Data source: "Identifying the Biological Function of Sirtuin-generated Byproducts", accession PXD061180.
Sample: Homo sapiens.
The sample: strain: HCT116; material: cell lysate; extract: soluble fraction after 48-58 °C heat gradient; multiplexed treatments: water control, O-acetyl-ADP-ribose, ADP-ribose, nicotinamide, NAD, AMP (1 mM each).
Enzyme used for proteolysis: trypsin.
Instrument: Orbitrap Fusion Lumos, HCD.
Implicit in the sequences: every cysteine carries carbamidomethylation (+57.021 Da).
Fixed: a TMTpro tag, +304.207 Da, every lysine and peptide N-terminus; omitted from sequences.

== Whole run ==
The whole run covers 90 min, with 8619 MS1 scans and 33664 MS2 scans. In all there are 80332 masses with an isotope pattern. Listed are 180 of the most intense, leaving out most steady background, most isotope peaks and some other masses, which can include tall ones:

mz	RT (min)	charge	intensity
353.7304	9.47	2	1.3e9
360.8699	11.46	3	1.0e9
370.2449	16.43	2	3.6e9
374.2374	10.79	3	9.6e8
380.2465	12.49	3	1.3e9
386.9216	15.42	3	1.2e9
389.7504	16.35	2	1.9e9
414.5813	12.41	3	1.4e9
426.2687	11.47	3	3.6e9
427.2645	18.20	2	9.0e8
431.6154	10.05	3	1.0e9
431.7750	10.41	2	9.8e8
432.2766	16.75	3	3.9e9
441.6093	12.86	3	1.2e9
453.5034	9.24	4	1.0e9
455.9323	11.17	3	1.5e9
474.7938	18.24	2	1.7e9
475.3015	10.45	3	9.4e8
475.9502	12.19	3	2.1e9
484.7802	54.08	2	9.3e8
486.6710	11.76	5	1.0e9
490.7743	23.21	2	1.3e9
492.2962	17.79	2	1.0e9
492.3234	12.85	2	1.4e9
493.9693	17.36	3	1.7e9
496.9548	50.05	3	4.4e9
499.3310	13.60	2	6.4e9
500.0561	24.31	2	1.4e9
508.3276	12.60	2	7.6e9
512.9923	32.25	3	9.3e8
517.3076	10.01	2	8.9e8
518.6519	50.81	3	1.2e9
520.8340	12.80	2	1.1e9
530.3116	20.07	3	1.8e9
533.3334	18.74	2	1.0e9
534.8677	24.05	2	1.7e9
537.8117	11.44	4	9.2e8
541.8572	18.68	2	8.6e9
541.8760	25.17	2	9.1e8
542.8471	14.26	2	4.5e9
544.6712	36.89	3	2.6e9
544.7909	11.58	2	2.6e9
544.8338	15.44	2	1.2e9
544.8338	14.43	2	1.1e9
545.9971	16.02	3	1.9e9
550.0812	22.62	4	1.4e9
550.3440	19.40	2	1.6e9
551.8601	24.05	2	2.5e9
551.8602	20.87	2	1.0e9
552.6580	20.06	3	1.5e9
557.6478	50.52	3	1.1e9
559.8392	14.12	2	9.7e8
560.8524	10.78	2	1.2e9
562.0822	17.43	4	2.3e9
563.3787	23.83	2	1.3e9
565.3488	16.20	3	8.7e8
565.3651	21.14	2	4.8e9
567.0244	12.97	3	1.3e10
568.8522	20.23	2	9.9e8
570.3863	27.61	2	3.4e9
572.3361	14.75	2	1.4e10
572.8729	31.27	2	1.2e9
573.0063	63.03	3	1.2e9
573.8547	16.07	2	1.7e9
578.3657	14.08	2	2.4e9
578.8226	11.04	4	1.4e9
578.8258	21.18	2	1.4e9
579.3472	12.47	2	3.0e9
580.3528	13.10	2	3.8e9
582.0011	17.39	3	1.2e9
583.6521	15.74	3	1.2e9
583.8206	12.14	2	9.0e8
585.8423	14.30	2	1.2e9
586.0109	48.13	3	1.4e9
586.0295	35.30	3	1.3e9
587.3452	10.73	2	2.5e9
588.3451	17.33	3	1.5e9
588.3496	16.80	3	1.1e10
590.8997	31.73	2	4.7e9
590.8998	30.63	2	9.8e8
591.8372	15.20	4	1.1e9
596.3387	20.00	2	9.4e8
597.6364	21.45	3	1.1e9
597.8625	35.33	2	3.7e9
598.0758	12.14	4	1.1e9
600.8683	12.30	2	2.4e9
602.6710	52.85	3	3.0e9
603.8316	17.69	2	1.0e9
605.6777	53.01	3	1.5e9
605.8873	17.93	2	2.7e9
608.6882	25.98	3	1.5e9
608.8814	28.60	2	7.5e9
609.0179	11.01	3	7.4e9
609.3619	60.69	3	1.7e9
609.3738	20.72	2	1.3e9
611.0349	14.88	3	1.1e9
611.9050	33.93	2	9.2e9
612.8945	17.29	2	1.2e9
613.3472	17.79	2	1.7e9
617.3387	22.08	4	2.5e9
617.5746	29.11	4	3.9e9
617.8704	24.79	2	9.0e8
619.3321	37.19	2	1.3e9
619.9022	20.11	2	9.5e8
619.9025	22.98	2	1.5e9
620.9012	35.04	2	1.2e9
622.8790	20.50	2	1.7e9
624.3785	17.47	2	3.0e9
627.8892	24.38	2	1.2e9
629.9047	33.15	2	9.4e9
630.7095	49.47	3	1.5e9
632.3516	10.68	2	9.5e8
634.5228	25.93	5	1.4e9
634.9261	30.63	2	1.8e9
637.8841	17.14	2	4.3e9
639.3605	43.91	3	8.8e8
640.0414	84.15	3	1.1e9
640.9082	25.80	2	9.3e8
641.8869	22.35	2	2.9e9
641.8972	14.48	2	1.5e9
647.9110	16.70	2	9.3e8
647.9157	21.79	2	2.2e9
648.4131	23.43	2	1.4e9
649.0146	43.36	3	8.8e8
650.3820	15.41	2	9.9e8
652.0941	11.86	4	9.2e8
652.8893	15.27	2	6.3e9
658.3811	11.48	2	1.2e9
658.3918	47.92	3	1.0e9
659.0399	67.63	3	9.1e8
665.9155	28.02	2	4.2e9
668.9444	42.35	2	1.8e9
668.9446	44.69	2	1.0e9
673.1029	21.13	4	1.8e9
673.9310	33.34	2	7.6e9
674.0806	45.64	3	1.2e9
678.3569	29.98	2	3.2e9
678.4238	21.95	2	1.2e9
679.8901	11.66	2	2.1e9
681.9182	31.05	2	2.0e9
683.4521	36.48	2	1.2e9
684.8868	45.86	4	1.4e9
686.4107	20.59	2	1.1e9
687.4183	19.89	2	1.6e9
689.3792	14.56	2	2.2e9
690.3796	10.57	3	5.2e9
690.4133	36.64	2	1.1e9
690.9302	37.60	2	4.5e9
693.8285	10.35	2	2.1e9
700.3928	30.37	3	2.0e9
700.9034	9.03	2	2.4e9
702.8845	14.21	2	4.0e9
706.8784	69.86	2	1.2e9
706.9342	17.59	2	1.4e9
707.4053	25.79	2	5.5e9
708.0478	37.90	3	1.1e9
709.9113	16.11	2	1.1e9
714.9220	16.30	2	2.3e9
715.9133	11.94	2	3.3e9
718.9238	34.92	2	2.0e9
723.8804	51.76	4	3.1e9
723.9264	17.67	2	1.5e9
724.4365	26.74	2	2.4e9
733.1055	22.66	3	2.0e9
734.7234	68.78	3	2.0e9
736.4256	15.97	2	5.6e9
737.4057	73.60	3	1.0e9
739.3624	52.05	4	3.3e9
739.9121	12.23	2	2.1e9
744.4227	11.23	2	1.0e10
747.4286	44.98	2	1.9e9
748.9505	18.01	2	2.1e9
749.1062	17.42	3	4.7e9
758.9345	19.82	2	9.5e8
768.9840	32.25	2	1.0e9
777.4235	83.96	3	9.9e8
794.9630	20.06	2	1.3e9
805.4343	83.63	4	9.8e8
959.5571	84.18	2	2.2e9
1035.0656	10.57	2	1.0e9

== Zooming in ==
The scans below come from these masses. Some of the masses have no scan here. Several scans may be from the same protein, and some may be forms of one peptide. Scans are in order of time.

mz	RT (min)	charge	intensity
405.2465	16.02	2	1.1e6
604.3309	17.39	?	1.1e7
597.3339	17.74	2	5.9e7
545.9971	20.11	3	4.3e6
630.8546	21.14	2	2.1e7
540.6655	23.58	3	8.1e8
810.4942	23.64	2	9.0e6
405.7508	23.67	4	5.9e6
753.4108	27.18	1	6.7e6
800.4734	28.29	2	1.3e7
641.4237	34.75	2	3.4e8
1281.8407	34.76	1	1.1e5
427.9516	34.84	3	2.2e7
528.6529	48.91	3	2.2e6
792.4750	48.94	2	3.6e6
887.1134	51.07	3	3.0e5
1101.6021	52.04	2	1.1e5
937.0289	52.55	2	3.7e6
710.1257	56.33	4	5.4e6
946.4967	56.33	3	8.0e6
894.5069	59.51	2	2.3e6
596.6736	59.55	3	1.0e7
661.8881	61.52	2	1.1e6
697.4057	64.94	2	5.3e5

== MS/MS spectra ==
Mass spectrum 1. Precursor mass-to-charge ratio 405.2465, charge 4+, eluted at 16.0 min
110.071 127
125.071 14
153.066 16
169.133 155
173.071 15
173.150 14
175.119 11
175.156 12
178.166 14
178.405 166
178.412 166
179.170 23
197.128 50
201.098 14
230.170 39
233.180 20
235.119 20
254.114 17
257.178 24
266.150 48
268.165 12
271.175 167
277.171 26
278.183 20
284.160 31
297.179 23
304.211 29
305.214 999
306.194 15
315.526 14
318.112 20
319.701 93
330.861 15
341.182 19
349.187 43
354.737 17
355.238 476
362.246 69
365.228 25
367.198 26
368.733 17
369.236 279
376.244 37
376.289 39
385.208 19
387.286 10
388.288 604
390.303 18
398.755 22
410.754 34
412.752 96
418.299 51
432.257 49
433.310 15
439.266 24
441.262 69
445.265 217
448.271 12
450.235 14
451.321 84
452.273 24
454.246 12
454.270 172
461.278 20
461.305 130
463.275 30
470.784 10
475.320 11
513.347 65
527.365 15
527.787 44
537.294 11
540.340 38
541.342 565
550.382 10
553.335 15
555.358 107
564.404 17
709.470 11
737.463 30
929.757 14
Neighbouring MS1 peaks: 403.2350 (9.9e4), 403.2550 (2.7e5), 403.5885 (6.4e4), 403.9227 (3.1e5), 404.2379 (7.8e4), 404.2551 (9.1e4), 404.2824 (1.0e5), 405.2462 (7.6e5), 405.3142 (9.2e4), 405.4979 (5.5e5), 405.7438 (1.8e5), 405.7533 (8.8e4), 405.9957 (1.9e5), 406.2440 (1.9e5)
Top hit: VHPVST[-18.0106]M[+15.9949]IK
Certainty: 85%
Other possibilities: VHPVS[-18.0106]TM[+15.9949]IK, 5%
Localization is not certain.
Interpreted peaks under the best match:
immonium H	110.071
internal PVS-H2O	266.150
b2^2	271.175
internal PVS	284.160
intact tag	305.214
internal ST[-18.0106]M[+15.9949]	318.112
b3^2	319.701
internal PVST[-18.0106]	367.198
b4^2	369.236
a1	376.289
b5^2	412.752
y5-H2O^2	432.257
y1-H2O	433.310
y5^2	441.262
b6-H2O^2	445.265
y1	451.321
b6^2	454.270
a2	513.347
b7^2	527.787
b2	541.342
y2	564.404
a4	709.470
b4	737.463

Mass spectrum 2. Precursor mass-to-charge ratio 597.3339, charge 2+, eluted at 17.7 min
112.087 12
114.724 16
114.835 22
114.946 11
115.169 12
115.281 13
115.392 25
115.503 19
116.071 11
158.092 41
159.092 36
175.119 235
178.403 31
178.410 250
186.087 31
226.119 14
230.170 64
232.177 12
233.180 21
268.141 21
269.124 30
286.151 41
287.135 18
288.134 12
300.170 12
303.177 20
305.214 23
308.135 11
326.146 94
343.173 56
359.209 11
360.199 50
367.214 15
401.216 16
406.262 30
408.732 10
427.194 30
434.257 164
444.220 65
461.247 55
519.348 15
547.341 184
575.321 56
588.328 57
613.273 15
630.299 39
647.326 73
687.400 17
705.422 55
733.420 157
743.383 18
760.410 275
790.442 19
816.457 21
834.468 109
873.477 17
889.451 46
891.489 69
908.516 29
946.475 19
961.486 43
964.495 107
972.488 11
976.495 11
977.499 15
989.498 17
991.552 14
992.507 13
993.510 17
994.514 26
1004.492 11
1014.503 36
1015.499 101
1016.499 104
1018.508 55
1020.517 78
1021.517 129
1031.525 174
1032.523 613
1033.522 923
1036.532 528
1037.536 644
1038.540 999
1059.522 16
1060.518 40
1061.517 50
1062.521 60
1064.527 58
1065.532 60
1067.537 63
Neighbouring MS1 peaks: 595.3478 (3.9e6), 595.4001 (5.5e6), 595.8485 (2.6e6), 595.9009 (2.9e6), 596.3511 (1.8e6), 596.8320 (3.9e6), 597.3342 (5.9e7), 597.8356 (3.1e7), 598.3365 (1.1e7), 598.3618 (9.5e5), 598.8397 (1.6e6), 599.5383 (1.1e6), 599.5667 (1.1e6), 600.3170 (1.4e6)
Top hit: ELWTGQR
Certainty: 99%
Other possibilities: nothing close
Interpreted peaks:
immonium R-NH3	112.087
y1-NH3	158.092
immonium W	159.092
y1	175.119
internal TGQ-H2O	269.124
y2-NH3	286.151
internal TGQ	287.135
y2	303.177
intact tag	305.214
y3-NH3	343.173
y3	360.199
internal LWT	401.216
a1	406.262
b1	434.257
y4-NH3	444.220
y4	461.247
a2	519.348
b2	547.341
p-H2O^2	588.328
y5-NH3	630.299
y5	647.326
a3	705.422
b3	733.420
y6-NH3	743.383
y6	760.410
b4-H2O	816.457
b4	834.468
b5-H2O	873.477
b5	891.489

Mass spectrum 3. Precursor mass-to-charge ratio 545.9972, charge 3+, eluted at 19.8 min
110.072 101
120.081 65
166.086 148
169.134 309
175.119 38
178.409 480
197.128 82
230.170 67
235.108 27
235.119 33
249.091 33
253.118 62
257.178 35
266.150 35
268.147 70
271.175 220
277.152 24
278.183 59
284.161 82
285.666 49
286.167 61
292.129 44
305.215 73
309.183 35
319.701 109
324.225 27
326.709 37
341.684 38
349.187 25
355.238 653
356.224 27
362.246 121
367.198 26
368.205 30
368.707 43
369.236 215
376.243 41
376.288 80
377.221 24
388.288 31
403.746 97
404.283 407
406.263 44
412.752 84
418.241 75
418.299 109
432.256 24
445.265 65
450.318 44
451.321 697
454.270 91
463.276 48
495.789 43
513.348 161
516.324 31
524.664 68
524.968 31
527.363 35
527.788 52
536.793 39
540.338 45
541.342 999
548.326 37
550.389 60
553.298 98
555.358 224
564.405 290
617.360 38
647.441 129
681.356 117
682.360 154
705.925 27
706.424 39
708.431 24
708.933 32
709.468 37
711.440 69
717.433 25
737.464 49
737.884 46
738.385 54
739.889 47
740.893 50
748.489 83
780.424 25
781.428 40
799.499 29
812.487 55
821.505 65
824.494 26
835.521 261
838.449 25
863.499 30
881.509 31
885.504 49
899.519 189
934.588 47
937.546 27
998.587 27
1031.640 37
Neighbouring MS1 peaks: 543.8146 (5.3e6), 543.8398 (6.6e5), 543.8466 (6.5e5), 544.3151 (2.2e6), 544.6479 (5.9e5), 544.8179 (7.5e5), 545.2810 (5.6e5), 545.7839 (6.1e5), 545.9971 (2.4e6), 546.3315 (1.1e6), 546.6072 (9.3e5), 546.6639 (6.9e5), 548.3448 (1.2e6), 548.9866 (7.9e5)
Compared with scan 1, this peptide measures about 18.01 Da heavier. Shared peaks include scan 1's b2, b2^2, b3^2, b4, b4^2, b5^2, y1 and y2. Moved by the same mass, divided by the ion's charge: scan 1's b6^2 to 463.276, b7^2 to 536.793.
Top hit: VHPVSTM[+15.9949]IK
Certainty: 99%
Other possibilities: nothing close
Interpreted peaks:
immonium H	110.072
internal PV-CO	169.134
internal PV	197.128
internal HP	235.119
internal TM[+15.9949]	249.091
internal PVS-H2O	266.150
b2^2	271.175
internal PVS	284.161
intact tag	305.215
b3^2	319.701
y3-CH4SO^2	324.225
y3^2	356.224
b4^2	369.236
a1	376.288
b5-H2O^2	403.746
b1	404.283
b5^2	412.752
y1	451.321
b6-H2O^2	454.270
b6^2	463.276
a2	513.348
y7-CH4SO^2	516.324
p-CH4SO^3	524.664
b7-H2O^2	527.788
b7^2	536.793
b2	541.342
y7^2	548.326
y2	564.405
y3-CH4SO	647.441
a4	709.468
y3	711.440
b4	737.464
y4-CH4SO	748.489
y4	812.487
b5	824.494
y5-CH4SO	835.521
y5-H2O	881.509
y5	899.519
y6-CH4SO	934.588
y6	998.587
y7-CH4SO	1031.640

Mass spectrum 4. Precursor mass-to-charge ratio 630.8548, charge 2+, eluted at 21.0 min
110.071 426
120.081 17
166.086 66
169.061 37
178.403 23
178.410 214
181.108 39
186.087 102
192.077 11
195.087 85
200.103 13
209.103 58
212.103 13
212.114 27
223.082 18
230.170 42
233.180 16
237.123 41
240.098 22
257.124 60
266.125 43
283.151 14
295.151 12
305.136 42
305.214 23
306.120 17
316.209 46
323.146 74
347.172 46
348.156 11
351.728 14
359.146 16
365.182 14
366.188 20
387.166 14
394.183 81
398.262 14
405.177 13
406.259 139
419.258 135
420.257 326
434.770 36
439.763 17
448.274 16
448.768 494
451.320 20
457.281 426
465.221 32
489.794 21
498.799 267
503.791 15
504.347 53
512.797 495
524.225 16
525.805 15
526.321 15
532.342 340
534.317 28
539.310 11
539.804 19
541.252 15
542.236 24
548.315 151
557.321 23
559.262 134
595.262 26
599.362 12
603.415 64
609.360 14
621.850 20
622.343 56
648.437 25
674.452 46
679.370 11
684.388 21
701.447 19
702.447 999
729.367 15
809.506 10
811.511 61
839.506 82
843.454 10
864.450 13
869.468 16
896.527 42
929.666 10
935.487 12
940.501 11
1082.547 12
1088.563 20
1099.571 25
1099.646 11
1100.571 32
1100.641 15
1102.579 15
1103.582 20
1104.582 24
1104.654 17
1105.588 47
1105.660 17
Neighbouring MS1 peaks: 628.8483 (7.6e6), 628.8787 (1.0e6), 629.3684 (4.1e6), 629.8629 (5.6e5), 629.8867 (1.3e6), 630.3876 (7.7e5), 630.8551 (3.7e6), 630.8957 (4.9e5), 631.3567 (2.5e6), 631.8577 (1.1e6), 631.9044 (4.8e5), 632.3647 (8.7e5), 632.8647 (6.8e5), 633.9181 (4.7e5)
Top hit: NLVAHGQAF
Certainty: 99%
Other possibilities: nothing close
Interpreted peaks:
immonium H	110.071
immonium F	120.081
y1	166.086
internal AH-CO	181.108
internal GQ	186.087
internal HG	195.087
internal QA	200.103
internal AH	209.103
y2	237.123
internal GQA	257.124
internal AHG	266.125
intact tag	305.214
internal HGQ	323.146
y3-H2O	347.172
y3-NH3	348.156
y3	365.182
internal AHGQ	394.183
y4-NH3	405.177
b1	419.258
b5^2	420.257
b6-H2O^2	439.763
b6^2	448.768
b7-H2O^2	503.791
a2	504.347
b7^2	512.797
b2	532.342
b8-H2O^2	539.310
b8-NH3^2	539.804
y5-NH3	542.236
b8^2	548.315
y5	559.262
a3	603.415
p-H2O^2	621.850
p-NH3^2	622.343
a4	674.452
b4	702.447
y7	729.367
a5	811.511
b5	839.506
b6	896.527

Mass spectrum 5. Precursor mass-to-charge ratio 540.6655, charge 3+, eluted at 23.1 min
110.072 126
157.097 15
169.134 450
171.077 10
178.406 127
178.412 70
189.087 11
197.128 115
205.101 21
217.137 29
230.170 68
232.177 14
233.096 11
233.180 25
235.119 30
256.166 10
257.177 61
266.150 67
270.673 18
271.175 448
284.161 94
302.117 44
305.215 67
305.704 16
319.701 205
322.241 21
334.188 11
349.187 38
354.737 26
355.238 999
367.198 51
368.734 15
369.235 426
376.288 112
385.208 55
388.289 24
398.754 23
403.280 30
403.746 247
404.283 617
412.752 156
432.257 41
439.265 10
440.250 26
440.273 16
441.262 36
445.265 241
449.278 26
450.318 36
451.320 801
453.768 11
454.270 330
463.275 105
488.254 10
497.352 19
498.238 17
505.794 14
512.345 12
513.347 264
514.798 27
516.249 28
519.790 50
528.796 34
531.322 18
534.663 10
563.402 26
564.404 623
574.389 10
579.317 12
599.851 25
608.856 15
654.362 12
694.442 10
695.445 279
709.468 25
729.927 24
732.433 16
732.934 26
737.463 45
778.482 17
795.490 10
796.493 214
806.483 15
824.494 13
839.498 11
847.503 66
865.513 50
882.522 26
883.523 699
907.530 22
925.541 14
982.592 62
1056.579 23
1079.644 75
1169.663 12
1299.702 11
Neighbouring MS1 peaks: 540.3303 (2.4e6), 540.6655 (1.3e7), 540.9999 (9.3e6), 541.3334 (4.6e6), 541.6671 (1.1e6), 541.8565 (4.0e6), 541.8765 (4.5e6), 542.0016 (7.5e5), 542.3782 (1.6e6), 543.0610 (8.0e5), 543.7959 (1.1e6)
Compared with scan 3, the neutral mass is about 16.00 Da lighter. The peaks in common include scan 3's b3^2, b4, b4^2, b5, b5^2, b6^2, y1 and y2. Moved by the same mass, divided by the ion's charge: that scan's b7^2 to 528.796, y3 to 695.445, y4 to 796.493, y5 to 883.523, y6 to 982.592.
Top hit: VHPVSTMIK
Certainty: 99%
Other possibilities: nothing close
Interpreted peaks:
immonium H	110.072
internal PV-CO	169.134
internal ST-H2O	171.077
internal ST	189.087
internal PV	197.128
internal TM-CO	205.101
internal TM	233.096
internal HP	235.119
internal PVS-H2O	266.150
b2^2	271.175
internal PVS	284.161
intact tag	305.215
b3^2	319.701
internal HPV	334.188
b4^2	369.235
a1	376.288
internal PVST	385.208
y4^2	398.754
b5-H2O^2	403.746
b1	404.283
b5^2	412.752
y1	451.320
b6-H2O^2	454.270
b6^2	463.275
a2	513.347
internal PVSTM	516.249
b7-H2O^2	519.790
b7^2	528.796
y7-H2O^2	531.322
p-H2O^3	534.663
y2	564.404
y8-H2O^2	599.851
y8^2	608.856
y3	695.445
a4	709.468
b4	737.463
y4-H2O	778.482
y4	796.493
b5-H2O	806.483
b5	824.494
y5-H2O	865.513
y5	883.523
b6-H2O	907.530
b6	925.541
y6	982.592
b7	1056.579
y7	1079.644
b8	1169.663

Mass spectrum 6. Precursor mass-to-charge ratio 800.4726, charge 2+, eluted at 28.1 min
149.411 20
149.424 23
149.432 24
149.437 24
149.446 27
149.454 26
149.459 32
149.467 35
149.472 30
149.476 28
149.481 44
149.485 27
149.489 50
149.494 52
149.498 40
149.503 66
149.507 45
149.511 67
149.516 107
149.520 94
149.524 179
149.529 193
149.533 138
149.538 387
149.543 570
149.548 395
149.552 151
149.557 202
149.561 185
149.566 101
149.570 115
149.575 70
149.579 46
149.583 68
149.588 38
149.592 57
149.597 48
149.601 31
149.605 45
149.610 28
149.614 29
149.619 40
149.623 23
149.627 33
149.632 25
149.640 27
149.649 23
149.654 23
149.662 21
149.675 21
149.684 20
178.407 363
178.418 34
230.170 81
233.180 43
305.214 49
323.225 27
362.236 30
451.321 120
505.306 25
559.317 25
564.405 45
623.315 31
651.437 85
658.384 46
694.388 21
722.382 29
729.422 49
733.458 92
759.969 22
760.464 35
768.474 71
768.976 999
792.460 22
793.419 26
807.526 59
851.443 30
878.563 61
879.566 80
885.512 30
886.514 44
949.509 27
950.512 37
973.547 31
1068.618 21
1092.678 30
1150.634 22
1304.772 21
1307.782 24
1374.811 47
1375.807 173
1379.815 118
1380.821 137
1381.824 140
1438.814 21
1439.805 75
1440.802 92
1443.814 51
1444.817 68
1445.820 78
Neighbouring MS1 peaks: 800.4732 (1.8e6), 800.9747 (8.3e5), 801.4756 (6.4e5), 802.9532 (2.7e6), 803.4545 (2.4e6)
Top hit: GM[+15.9949]NVAGVSLK
Certainty: 75%
Other possibilities: none of these, 25%
Interpreted peaks:
intact tag	305.214
b1	362.236
y1	451.321
b3-CH4SO	559.317
y2	564.405
b3	623.315
y3	651.437
b4-CH4SO	658.384
a4	694.388
b4	722.382
b5-CH4SO	729.422
p-CH4SO^2	768.474
b5	793.419
y5	807.526
y6	878.563
b7-CH4SO	885.512
b7	949.509

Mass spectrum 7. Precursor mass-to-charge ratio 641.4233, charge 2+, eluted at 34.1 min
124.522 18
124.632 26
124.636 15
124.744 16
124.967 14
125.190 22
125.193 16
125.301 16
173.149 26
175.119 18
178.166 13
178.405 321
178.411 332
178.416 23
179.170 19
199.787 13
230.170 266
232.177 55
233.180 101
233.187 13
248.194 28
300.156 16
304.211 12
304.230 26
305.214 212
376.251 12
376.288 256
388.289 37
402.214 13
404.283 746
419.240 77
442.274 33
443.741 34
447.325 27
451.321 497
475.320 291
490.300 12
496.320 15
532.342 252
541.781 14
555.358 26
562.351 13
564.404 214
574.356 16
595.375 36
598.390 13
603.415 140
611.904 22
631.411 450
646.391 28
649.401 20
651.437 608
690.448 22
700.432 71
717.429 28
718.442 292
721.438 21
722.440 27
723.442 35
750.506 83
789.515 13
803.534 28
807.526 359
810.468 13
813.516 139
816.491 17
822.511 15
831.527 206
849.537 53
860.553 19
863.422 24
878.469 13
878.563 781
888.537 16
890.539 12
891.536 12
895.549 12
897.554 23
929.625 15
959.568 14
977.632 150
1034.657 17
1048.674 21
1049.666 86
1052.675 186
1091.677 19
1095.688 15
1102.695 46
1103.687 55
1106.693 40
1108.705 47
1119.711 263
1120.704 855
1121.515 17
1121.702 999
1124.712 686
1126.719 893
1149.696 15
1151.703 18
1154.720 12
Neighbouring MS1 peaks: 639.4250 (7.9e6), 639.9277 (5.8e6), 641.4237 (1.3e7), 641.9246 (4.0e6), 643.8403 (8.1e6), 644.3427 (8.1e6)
Top hit: VAGVSLK
Certainty: 99%
Other possibilities: nothing close
Interpreted peaks:
intact tag	305.214
a1	376.288
b1	404.283
a2	447.325
y1	451.321
b2	475.320
b3	532.342
y2	564.404
a4	603.415
b4	631.411
y3	651.437
a5	690.448
b5-H2O	700.432
b5	718.442
y4	750.506
y5-H2O	789.515
a6	803.534
y5	807.526
b6-H2O	813.516
b6	831.527
y6-H2O	860.553
y6	878.563

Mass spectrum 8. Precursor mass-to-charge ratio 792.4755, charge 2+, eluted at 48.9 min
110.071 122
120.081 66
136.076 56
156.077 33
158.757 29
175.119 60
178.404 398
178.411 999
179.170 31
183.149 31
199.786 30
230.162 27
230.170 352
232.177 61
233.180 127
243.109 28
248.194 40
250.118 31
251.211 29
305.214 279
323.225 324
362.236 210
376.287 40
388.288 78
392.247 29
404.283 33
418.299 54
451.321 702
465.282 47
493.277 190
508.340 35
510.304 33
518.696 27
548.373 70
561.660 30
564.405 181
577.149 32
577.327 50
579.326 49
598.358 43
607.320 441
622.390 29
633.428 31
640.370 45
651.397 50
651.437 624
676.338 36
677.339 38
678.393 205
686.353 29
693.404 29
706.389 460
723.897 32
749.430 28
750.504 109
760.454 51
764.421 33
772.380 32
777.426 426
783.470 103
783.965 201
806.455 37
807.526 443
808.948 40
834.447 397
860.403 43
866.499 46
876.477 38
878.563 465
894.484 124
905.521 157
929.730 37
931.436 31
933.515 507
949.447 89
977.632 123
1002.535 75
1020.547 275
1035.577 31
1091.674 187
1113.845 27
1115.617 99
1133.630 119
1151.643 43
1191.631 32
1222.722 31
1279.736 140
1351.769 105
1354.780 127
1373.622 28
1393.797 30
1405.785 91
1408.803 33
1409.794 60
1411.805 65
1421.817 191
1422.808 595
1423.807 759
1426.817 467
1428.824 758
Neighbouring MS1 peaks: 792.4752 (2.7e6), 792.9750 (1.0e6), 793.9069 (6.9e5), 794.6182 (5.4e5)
Against scan 7, this peptide measures about 302.10 Da heavier. The peaks in common include scan 7's y1, y2, y3, y4, y5 and y6. Moved by the same mass: that scan's b1 to 706.389 (b4 here), b2 to 777.426 (b5 here), b3 to 834.447 (b6 here), b4 to 933.515 (b7 here), b5 to 1020.547 (b8 here).
Top hit: GMNVAGVSLK
Certainty: 99%
Other possibilities: nothing close
Interpreted peaks:
intact tag	305.214
b1	362.236
y1	451.321
a2	465.282
b2	493.277
y2	564.405
a3	579.326
b3	607.320
y3-H2O	633.428
y3	651.437
a4	678.393
b4	706.389
a5	749.430
y4	750.504
b5	777.426
p-H2O^2	783.470
p-NH3^2	783.965
a6	806.455
y5	807.526
b6	834.447
y6	878.563
a7	905.521
b7	933.515
y7	977.632
b8-H2O	1002.535
b8	1020.547
y8	1091.674
b9-H2O	1115.617
b9	1133.630
y9	1222.722

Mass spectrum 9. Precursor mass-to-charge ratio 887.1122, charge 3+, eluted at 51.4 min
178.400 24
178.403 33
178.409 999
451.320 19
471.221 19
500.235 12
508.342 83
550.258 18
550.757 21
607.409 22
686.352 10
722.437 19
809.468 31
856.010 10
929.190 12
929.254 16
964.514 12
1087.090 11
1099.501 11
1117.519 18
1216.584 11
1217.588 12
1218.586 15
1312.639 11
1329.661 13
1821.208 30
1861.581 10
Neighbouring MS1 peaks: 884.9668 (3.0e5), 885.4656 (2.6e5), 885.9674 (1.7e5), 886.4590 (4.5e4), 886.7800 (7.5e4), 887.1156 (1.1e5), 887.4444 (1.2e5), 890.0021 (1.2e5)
Top hit: unassigned

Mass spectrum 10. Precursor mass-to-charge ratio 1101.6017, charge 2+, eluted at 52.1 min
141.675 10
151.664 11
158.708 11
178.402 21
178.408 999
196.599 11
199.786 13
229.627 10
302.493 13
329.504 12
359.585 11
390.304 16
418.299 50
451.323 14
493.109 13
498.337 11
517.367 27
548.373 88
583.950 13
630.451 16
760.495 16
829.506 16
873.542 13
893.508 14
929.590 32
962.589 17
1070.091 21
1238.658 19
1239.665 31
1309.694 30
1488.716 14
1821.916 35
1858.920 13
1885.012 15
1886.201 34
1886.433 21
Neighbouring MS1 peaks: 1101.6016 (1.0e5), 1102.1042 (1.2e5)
Top hit: LVLENYSDAPM[+15.9949]TPK
Certainty: 99%
Other possibilities: nothing close
Interpreted peaks:
a1	390.304
b1	418.299
y1	451.323
b2	517.367
y2	548.373
b3	630.451
y5-CH4SO	829.506
b5	873.542
y5	893.508
b8	1238.658
b9	1309.694

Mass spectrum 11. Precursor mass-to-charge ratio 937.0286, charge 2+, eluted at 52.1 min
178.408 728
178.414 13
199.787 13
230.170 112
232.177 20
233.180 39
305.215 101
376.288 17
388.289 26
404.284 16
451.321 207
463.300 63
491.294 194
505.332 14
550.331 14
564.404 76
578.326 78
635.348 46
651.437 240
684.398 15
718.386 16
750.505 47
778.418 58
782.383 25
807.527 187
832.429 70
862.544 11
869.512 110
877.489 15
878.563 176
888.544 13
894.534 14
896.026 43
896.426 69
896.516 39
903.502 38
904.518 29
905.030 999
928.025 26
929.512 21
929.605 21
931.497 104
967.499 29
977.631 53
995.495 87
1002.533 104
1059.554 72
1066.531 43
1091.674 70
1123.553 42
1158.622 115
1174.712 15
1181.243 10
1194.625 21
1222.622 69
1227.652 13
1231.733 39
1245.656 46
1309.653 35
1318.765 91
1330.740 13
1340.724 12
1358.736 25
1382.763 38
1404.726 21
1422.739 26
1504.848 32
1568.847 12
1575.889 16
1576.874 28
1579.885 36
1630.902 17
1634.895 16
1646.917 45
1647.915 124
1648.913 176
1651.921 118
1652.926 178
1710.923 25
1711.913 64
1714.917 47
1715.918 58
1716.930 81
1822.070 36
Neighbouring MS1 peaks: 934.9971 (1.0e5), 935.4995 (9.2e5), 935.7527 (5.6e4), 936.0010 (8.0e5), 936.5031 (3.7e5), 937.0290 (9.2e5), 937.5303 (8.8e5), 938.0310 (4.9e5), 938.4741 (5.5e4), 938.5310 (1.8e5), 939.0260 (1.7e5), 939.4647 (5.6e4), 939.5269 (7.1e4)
Compared with scan 8, this peptide measures about 289.11 Da heavier. Shared peaks include that scan's y1, y2, y3, y4, y5, y6, y7 and y8. Moved by the same mass: scan 8's b2 to 782.383 (b4 here), b3 to 896.426 (b5 here), b4 to 995.495 (b6 here), b5 to 1066.531 (b7 here), b6 to 1123.553 (b8 here).
Top hit: WSGM[+15.9949]NVAGVSLK
Certainty: 99%
Other possibilities: nothing close
Interpreted peaks:
intact tag	305.215
y1	451.321
a1	463.300
b1	491.294
a2	550.331
y2	564.404
b2	578.326
b3	635.348
y3	651.437
b4-CH4SO	718.386
y4	750.505
b4	782.383
y5	807.527
b5-CH4SO	832.429
y6	878.563
b5	896.426
p-CH4SO^2	905.030
p-H2O^2	928.025
b6-CH4SO	931.497
a6	967.499
y7	977.631
b6	995.495
b7-CH4SO	1002.533
b8-CH4SO	1059.554
b7	1066.531
y8	1091.674
b8	1123.553
b9-CH4SO	1158.622
y9-CH4SO	1174.712
a9	1194.625
b9	1222.622
y10-CH4SO	1231.733
b10-CH4SO	1245.656
b10	1309.653
y11-CH4SO	1318.765
b11-CH4SO	1358.736
y11	1382.763
b11-H2O	1404.726
b11	1422.739

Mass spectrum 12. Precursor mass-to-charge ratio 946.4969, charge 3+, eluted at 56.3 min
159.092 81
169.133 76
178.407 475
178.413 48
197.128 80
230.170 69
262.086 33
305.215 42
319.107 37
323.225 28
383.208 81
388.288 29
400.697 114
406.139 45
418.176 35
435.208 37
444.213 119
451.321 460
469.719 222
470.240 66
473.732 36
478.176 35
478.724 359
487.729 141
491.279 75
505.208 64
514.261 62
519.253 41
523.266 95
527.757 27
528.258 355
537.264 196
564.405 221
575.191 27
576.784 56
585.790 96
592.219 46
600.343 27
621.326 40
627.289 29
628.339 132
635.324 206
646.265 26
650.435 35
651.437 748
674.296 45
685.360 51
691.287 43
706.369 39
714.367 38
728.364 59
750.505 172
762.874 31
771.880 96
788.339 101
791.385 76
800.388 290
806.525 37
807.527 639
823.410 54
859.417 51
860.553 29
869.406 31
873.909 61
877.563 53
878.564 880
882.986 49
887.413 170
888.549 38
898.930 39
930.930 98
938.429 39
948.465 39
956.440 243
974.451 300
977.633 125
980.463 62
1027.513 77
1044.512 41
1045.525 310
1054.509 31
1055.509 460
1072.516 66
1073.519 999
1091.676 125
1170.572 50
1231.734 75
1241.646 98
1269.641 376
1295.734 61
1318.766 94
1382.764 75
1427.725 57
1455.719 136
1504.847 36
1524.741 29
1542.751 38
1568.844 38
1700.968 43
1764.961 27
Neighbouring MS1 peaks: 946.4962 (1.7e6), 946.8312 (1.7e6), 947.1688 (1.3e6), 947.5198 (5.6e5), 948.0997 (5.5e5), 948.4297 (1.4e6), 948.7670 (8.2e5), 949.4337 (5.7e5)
Compared with scan 11, this peptide measures about 964.43 Da heavier. The peaks in common include scan 11's y2, y3, y4, y5, y6, y7, y8 and y11. Moved by the same mass: scan 11's b1 to 1455.719 (b11 here), b2 to 1542.751 (b12 here).
Top hit: GEHGDSSVPVWSGM[+15.9949]NVAGVSLK
Certainty: 99%
Other possibilities: nothing close
Interpreted peaks:
immonium W	159.092
internal VP-CO	169.133
internal VP	197.128
internal M[+15.9949]N	262.086
intact tag	305.215
internal GM[+15.9949]N	319.107
internal PVW	383.208
b5^2	400.697
internal SGM[+15.9949]N	406.139
internal GM[+15.9949]NV	418.176
b6-H2O^2	435.208
b6^2	444.213
y1	451.321
internal PVWS	470.240
internal WSGM[+15.9949]	478.176
b7-H2O^2	478.724
b7^2	487.729
b2	491.279
b8-H2O^2	528.258
b8^2	537.264
y2	564.405
b9-H2O^2	576.784
b9^2	585.790
a3	600.343
b3	628.339
b10^2	635.324
y3	651.437
internal PVWSGM[+15.9949]	674.296
b4	685.360
b11^2	728.364
y4	750.505
b12-H2O^2	762.874
b12^2	771.880
b13-H2O^2	791.385
b5	800.388
y5	807.527
y6-H2O	860.553
b6-H2O	869.406
b14^2	873.909
y6	878.564
y14^2	882.986
b6	887.413
b15^2	930.930
b7-H2O	956.440
b7	974.451
y7	977.633
b16^2	980.463
a8	1045.525
b8-H2O	1055.509
b8	1073.519
y8	1091.676
b9	1170.572
y10-CH4SO	1231.734
a10	1241.646
b10	1269.641
y10	1295.734
y11-CH4SO	1318.766
y11	1382.764
a11	1427.725
b11	1455.719
y12-CH4SO	1504.847
b12-H2O	1524.741
b12	1542.751
y12	1568.844
y14-CH4SO	1700.968
y14	1764.961

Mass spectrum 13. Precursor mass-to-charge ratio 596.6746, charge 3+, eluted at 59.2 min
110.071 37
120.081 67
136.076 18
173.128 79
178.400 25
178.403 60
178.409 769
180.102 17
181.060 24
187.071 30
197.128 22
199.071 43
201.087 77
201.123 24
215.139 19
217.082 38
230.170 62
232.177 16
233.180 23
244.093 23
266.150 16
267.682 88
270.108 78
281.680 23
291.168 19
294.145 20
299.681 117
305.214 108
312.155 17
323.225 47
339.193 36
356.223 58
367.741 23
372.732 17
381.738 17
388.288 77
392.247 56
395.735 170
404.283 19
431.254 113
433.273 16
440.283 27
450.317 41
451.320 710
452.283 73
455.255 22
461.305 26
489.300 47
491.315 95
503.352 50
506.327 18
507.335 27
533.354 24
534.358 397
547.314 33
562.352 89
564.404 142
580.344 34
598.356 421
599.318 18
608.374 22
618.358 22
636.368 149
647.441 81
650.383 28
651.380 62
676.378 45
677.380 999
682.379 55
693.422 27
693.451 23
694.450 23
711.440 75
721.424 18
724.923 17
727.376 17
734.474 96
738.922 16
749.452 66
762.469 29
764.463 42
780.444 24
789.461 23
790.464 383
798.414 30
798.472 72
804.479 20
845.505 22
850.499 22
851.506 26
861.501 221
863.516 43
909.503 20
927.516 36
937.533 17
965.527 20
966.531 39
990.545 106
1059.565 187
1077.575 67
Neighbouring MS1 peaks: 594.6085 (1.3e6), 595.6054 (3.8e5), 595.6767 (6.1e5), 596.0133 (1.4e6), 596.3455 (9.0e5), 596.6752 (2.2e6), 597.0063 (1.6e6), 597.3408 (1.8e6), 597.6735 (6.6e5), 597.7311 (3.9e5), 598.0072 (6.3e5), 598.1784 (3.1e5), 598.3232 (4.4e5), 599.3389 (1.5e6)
Top hit: SVADLAESIM[+15.9949]K
Certainty: 99%
Other possibilities: nothing close
Interpreted peaks:
internal SI-CO	173.128
internal AD	187.071
internal ES-H2O	199.071
internal AE	201.087
internal SI	201.123
internal ES	217.082
y2-CH4SO^2	267.682
y2-NH3^2	291.168
y2^2	299.681
intact tag	305.214
y3^2	356.223
b1	392.247
y1	451.320
y5-H2O^2	455.255
b2	491.315
a3	534.358
y7-H2O^2	547.314
b3	562.352
y2-H2O	580.344
y2	598.356
y3-CH4SO	647.441
b4	677.380
y3	711.440
y4-CH4SO	734.474
a5	762.469
b5	790.464
y4	798.472
b6	861.501
y5-CH4SO	863.516
y5-H2O	909.503
y5	927.516
b7	990.545
b8-H2O	1059.565
b8	1077.575

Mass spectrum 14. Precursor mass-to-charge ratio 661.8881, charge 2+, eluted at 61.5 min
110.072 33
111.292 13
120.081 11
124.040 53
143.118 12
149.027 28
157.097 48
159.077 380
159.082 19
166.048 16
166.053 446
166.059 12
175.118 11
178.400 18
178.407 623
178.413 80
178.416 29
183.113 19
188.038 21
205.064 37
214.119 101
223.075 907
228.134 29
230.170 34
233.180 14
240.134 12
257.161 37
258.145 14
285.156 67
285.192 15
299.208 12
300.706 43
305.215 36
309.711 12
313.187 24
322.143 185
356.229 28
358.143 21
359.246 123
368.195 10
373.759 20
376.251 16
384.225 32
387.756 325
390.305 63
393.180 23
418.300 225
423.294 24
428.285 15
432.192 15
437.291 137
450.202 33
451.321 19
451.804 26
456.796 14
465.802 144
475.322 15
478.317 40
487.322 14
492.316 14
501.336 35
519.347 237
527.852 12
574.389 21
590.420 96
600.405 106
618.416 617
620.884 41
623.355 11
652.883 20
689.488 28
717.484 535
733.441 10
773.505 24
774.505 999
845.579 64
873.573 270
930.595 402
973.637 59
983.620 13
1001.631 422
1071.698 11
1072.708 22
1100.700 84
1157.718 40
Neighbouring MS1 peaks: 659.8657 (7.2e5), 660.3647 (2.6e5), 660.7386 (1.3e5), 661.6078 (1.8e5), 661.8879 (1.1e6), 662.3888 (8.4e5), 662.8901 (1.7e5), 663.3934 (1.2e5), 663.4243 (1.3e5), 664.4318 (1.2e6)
Top hit: ITVVGVGAVGM[+15.9949]
Certainty: 99%
Other possibilities: nothing close
Interpreted peaks:
internal VG	157.097
y2-CH4SO	159.077
y1	166.053
y2-H2O	205.064
internal GVG	214.119
y2	223.075
internal VGA	228.134
y3-CH4SO	258.145
internal GVGA	285.156
intact tag	305.215
internal VGVG	313.187
y3	322.143
a1	390.305
y4	393.180
b1	418.300
y5	450.202
b2-H2O	501.336
b2	519.347
a3	590.420
b3-H2O	600.405
b3	618.416
p-H2O^2	652.883
a4	689.488
b4	717.484
b5	774.505
a6	845.579
b6	873.573
b7	930.595
a8	973.637
b8-H2O	983.620
b8	1001.631
a9	1072.708
b9	1100.700
b10	1157.718

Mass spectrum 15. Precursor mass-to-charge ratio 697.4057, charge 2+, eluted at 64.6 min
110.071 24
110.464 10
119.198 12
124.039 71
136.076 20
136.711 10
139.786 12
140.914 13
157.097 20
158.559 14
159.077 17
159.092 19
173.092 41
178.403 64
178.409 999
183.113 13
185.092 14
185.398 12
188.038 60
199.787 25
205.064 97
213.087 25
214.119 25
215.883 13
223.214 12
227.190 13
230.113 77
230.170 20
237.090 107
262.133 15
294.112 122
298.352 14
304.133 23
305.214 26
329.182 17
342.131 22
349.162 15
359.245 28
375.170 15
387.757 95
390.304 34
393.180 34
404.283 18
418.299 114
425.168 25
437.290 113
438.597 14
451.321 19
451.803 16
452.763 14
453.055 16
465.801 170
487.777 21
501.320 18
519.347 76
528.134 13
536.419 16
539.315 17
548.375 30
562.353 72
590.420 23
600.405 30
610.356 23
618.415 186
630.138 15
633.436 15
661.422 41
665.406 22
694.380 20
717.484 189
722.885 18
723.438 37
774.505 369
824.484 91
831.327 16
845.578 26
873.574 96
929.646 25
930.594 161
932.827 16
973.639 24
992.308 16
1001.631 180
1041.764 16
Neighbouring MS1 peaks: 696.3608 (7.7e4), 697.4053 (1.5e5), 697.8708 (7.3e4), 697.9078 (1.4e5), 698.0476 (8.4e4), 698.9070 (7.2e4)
Compared with scan 14, this peptide measures about 71.04 Da heavier. The peaks in common include that scan's b1, b2, b3, b4, b5, b6, b7 and b8. Moved by the same mass: scan 14's y1 to 237.090 (y2 here), y2 to 294.112 (y3 here), y3 to 393.180 (y4 here).
Top hit: ITVVGVGAVGM[+15.9949]A
Certainty: 99%
Other possibilities: nothing close
Interpreted peaks:
y2-CH4SO	173.092
internal GVG	214.119
y3-CH4SO	230.113
y2	237.090
y3	294.112
internal VGM[+15.9949]	304.133
intact tag	305.214
y4-CH4SO	329.182
y4-H2O	375.170
a1	390.304
y4	393.180
b1	418.299
b2	519.347
a3	590.420
b3-H2O	600.405
b3	618.415
p-CH4SO^2	665.406
b4	717.484
b5	774.505
a6	845.578
b6	873.574
b7	930.594
a8	973.639
b8	1001.631

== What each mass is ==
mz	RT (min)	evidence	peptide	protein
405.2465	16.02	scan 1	VHPVST[-18.0106]M[+15.9949]IK (site uncertain)	LDHA
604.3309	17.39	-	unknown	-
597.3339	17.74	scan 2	ELWTGQR	ARMC6
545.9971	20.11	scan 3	VHPVSTM[+15.9949]IK	LDHA
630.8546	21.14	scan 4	NLVAHGQAF	ARMC6
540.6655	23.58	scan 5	VHPVSTMIK	LDHA
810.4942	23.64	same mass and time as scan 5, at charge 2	VHPVSTMIK	LDHA
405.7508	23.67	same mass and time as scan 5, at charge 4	VHPVSTMIK	LDHA
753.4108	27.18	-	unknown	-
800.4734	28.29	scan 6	GM[+15.9949]NVAGVSLK (uncertain)	LDHA, if the peptide is right
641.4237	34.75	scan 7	VAGVSLK	LDHA
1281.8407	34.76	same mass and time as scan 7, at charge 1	VAGVSLK	LDHA
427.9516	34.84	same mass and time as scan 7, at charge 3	VAGVSLK	LDHA
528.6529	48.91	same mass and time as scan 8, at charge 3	GMNVAGVSLK	LDHA
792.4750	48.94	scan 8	GMNVAGVSLK	LDHA
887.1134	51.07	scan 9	unknown	-
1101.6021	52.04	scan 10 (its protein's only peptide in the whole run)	LVLENYSDAPM[+15.9949]TPK	ASXL1 (rests on one peptide)
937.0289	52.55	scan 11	WSGM[+15.9949]NVAGVSLK	LDHA
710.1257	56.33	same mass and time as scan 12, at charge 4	GEHGDSSVPVWSGM[+15.9949]NVAGVSLK	LDHA
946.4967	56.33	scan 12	GEHGDSSVPVWSGM[+15.9949]NVAGVSLK	LDHA
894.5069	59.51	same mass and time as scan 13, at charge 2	SVADLAESIM[+15.9949]K	LDHA
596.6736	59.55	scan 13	SVADLAESIM[+15.9949]K	LDHA
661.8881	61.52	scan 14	ITVVGVGAVGM[+15.9949]	LDHA
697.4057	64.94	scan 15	ITVVGVGAVGM[+15.9949]A	LDHA

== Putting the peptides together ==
- Scans 1, 3, 5, 7, 8, 11, 12, 13, 14 and 15: 8 peptides of L-lactate dehydrogenase A chain (LDHA, P00338). These scans cover residues 23-34, 191-212, 255-265 and 270-278 of its 332 residues. Scan 6 may belong here too.
- Scans 2 and 4: 2 peptides of Armadillo repeat-containing protein 6 (ARMC6, Q6NXE6). These scans cover residues 440-448 and 490-496 of its 501 residues.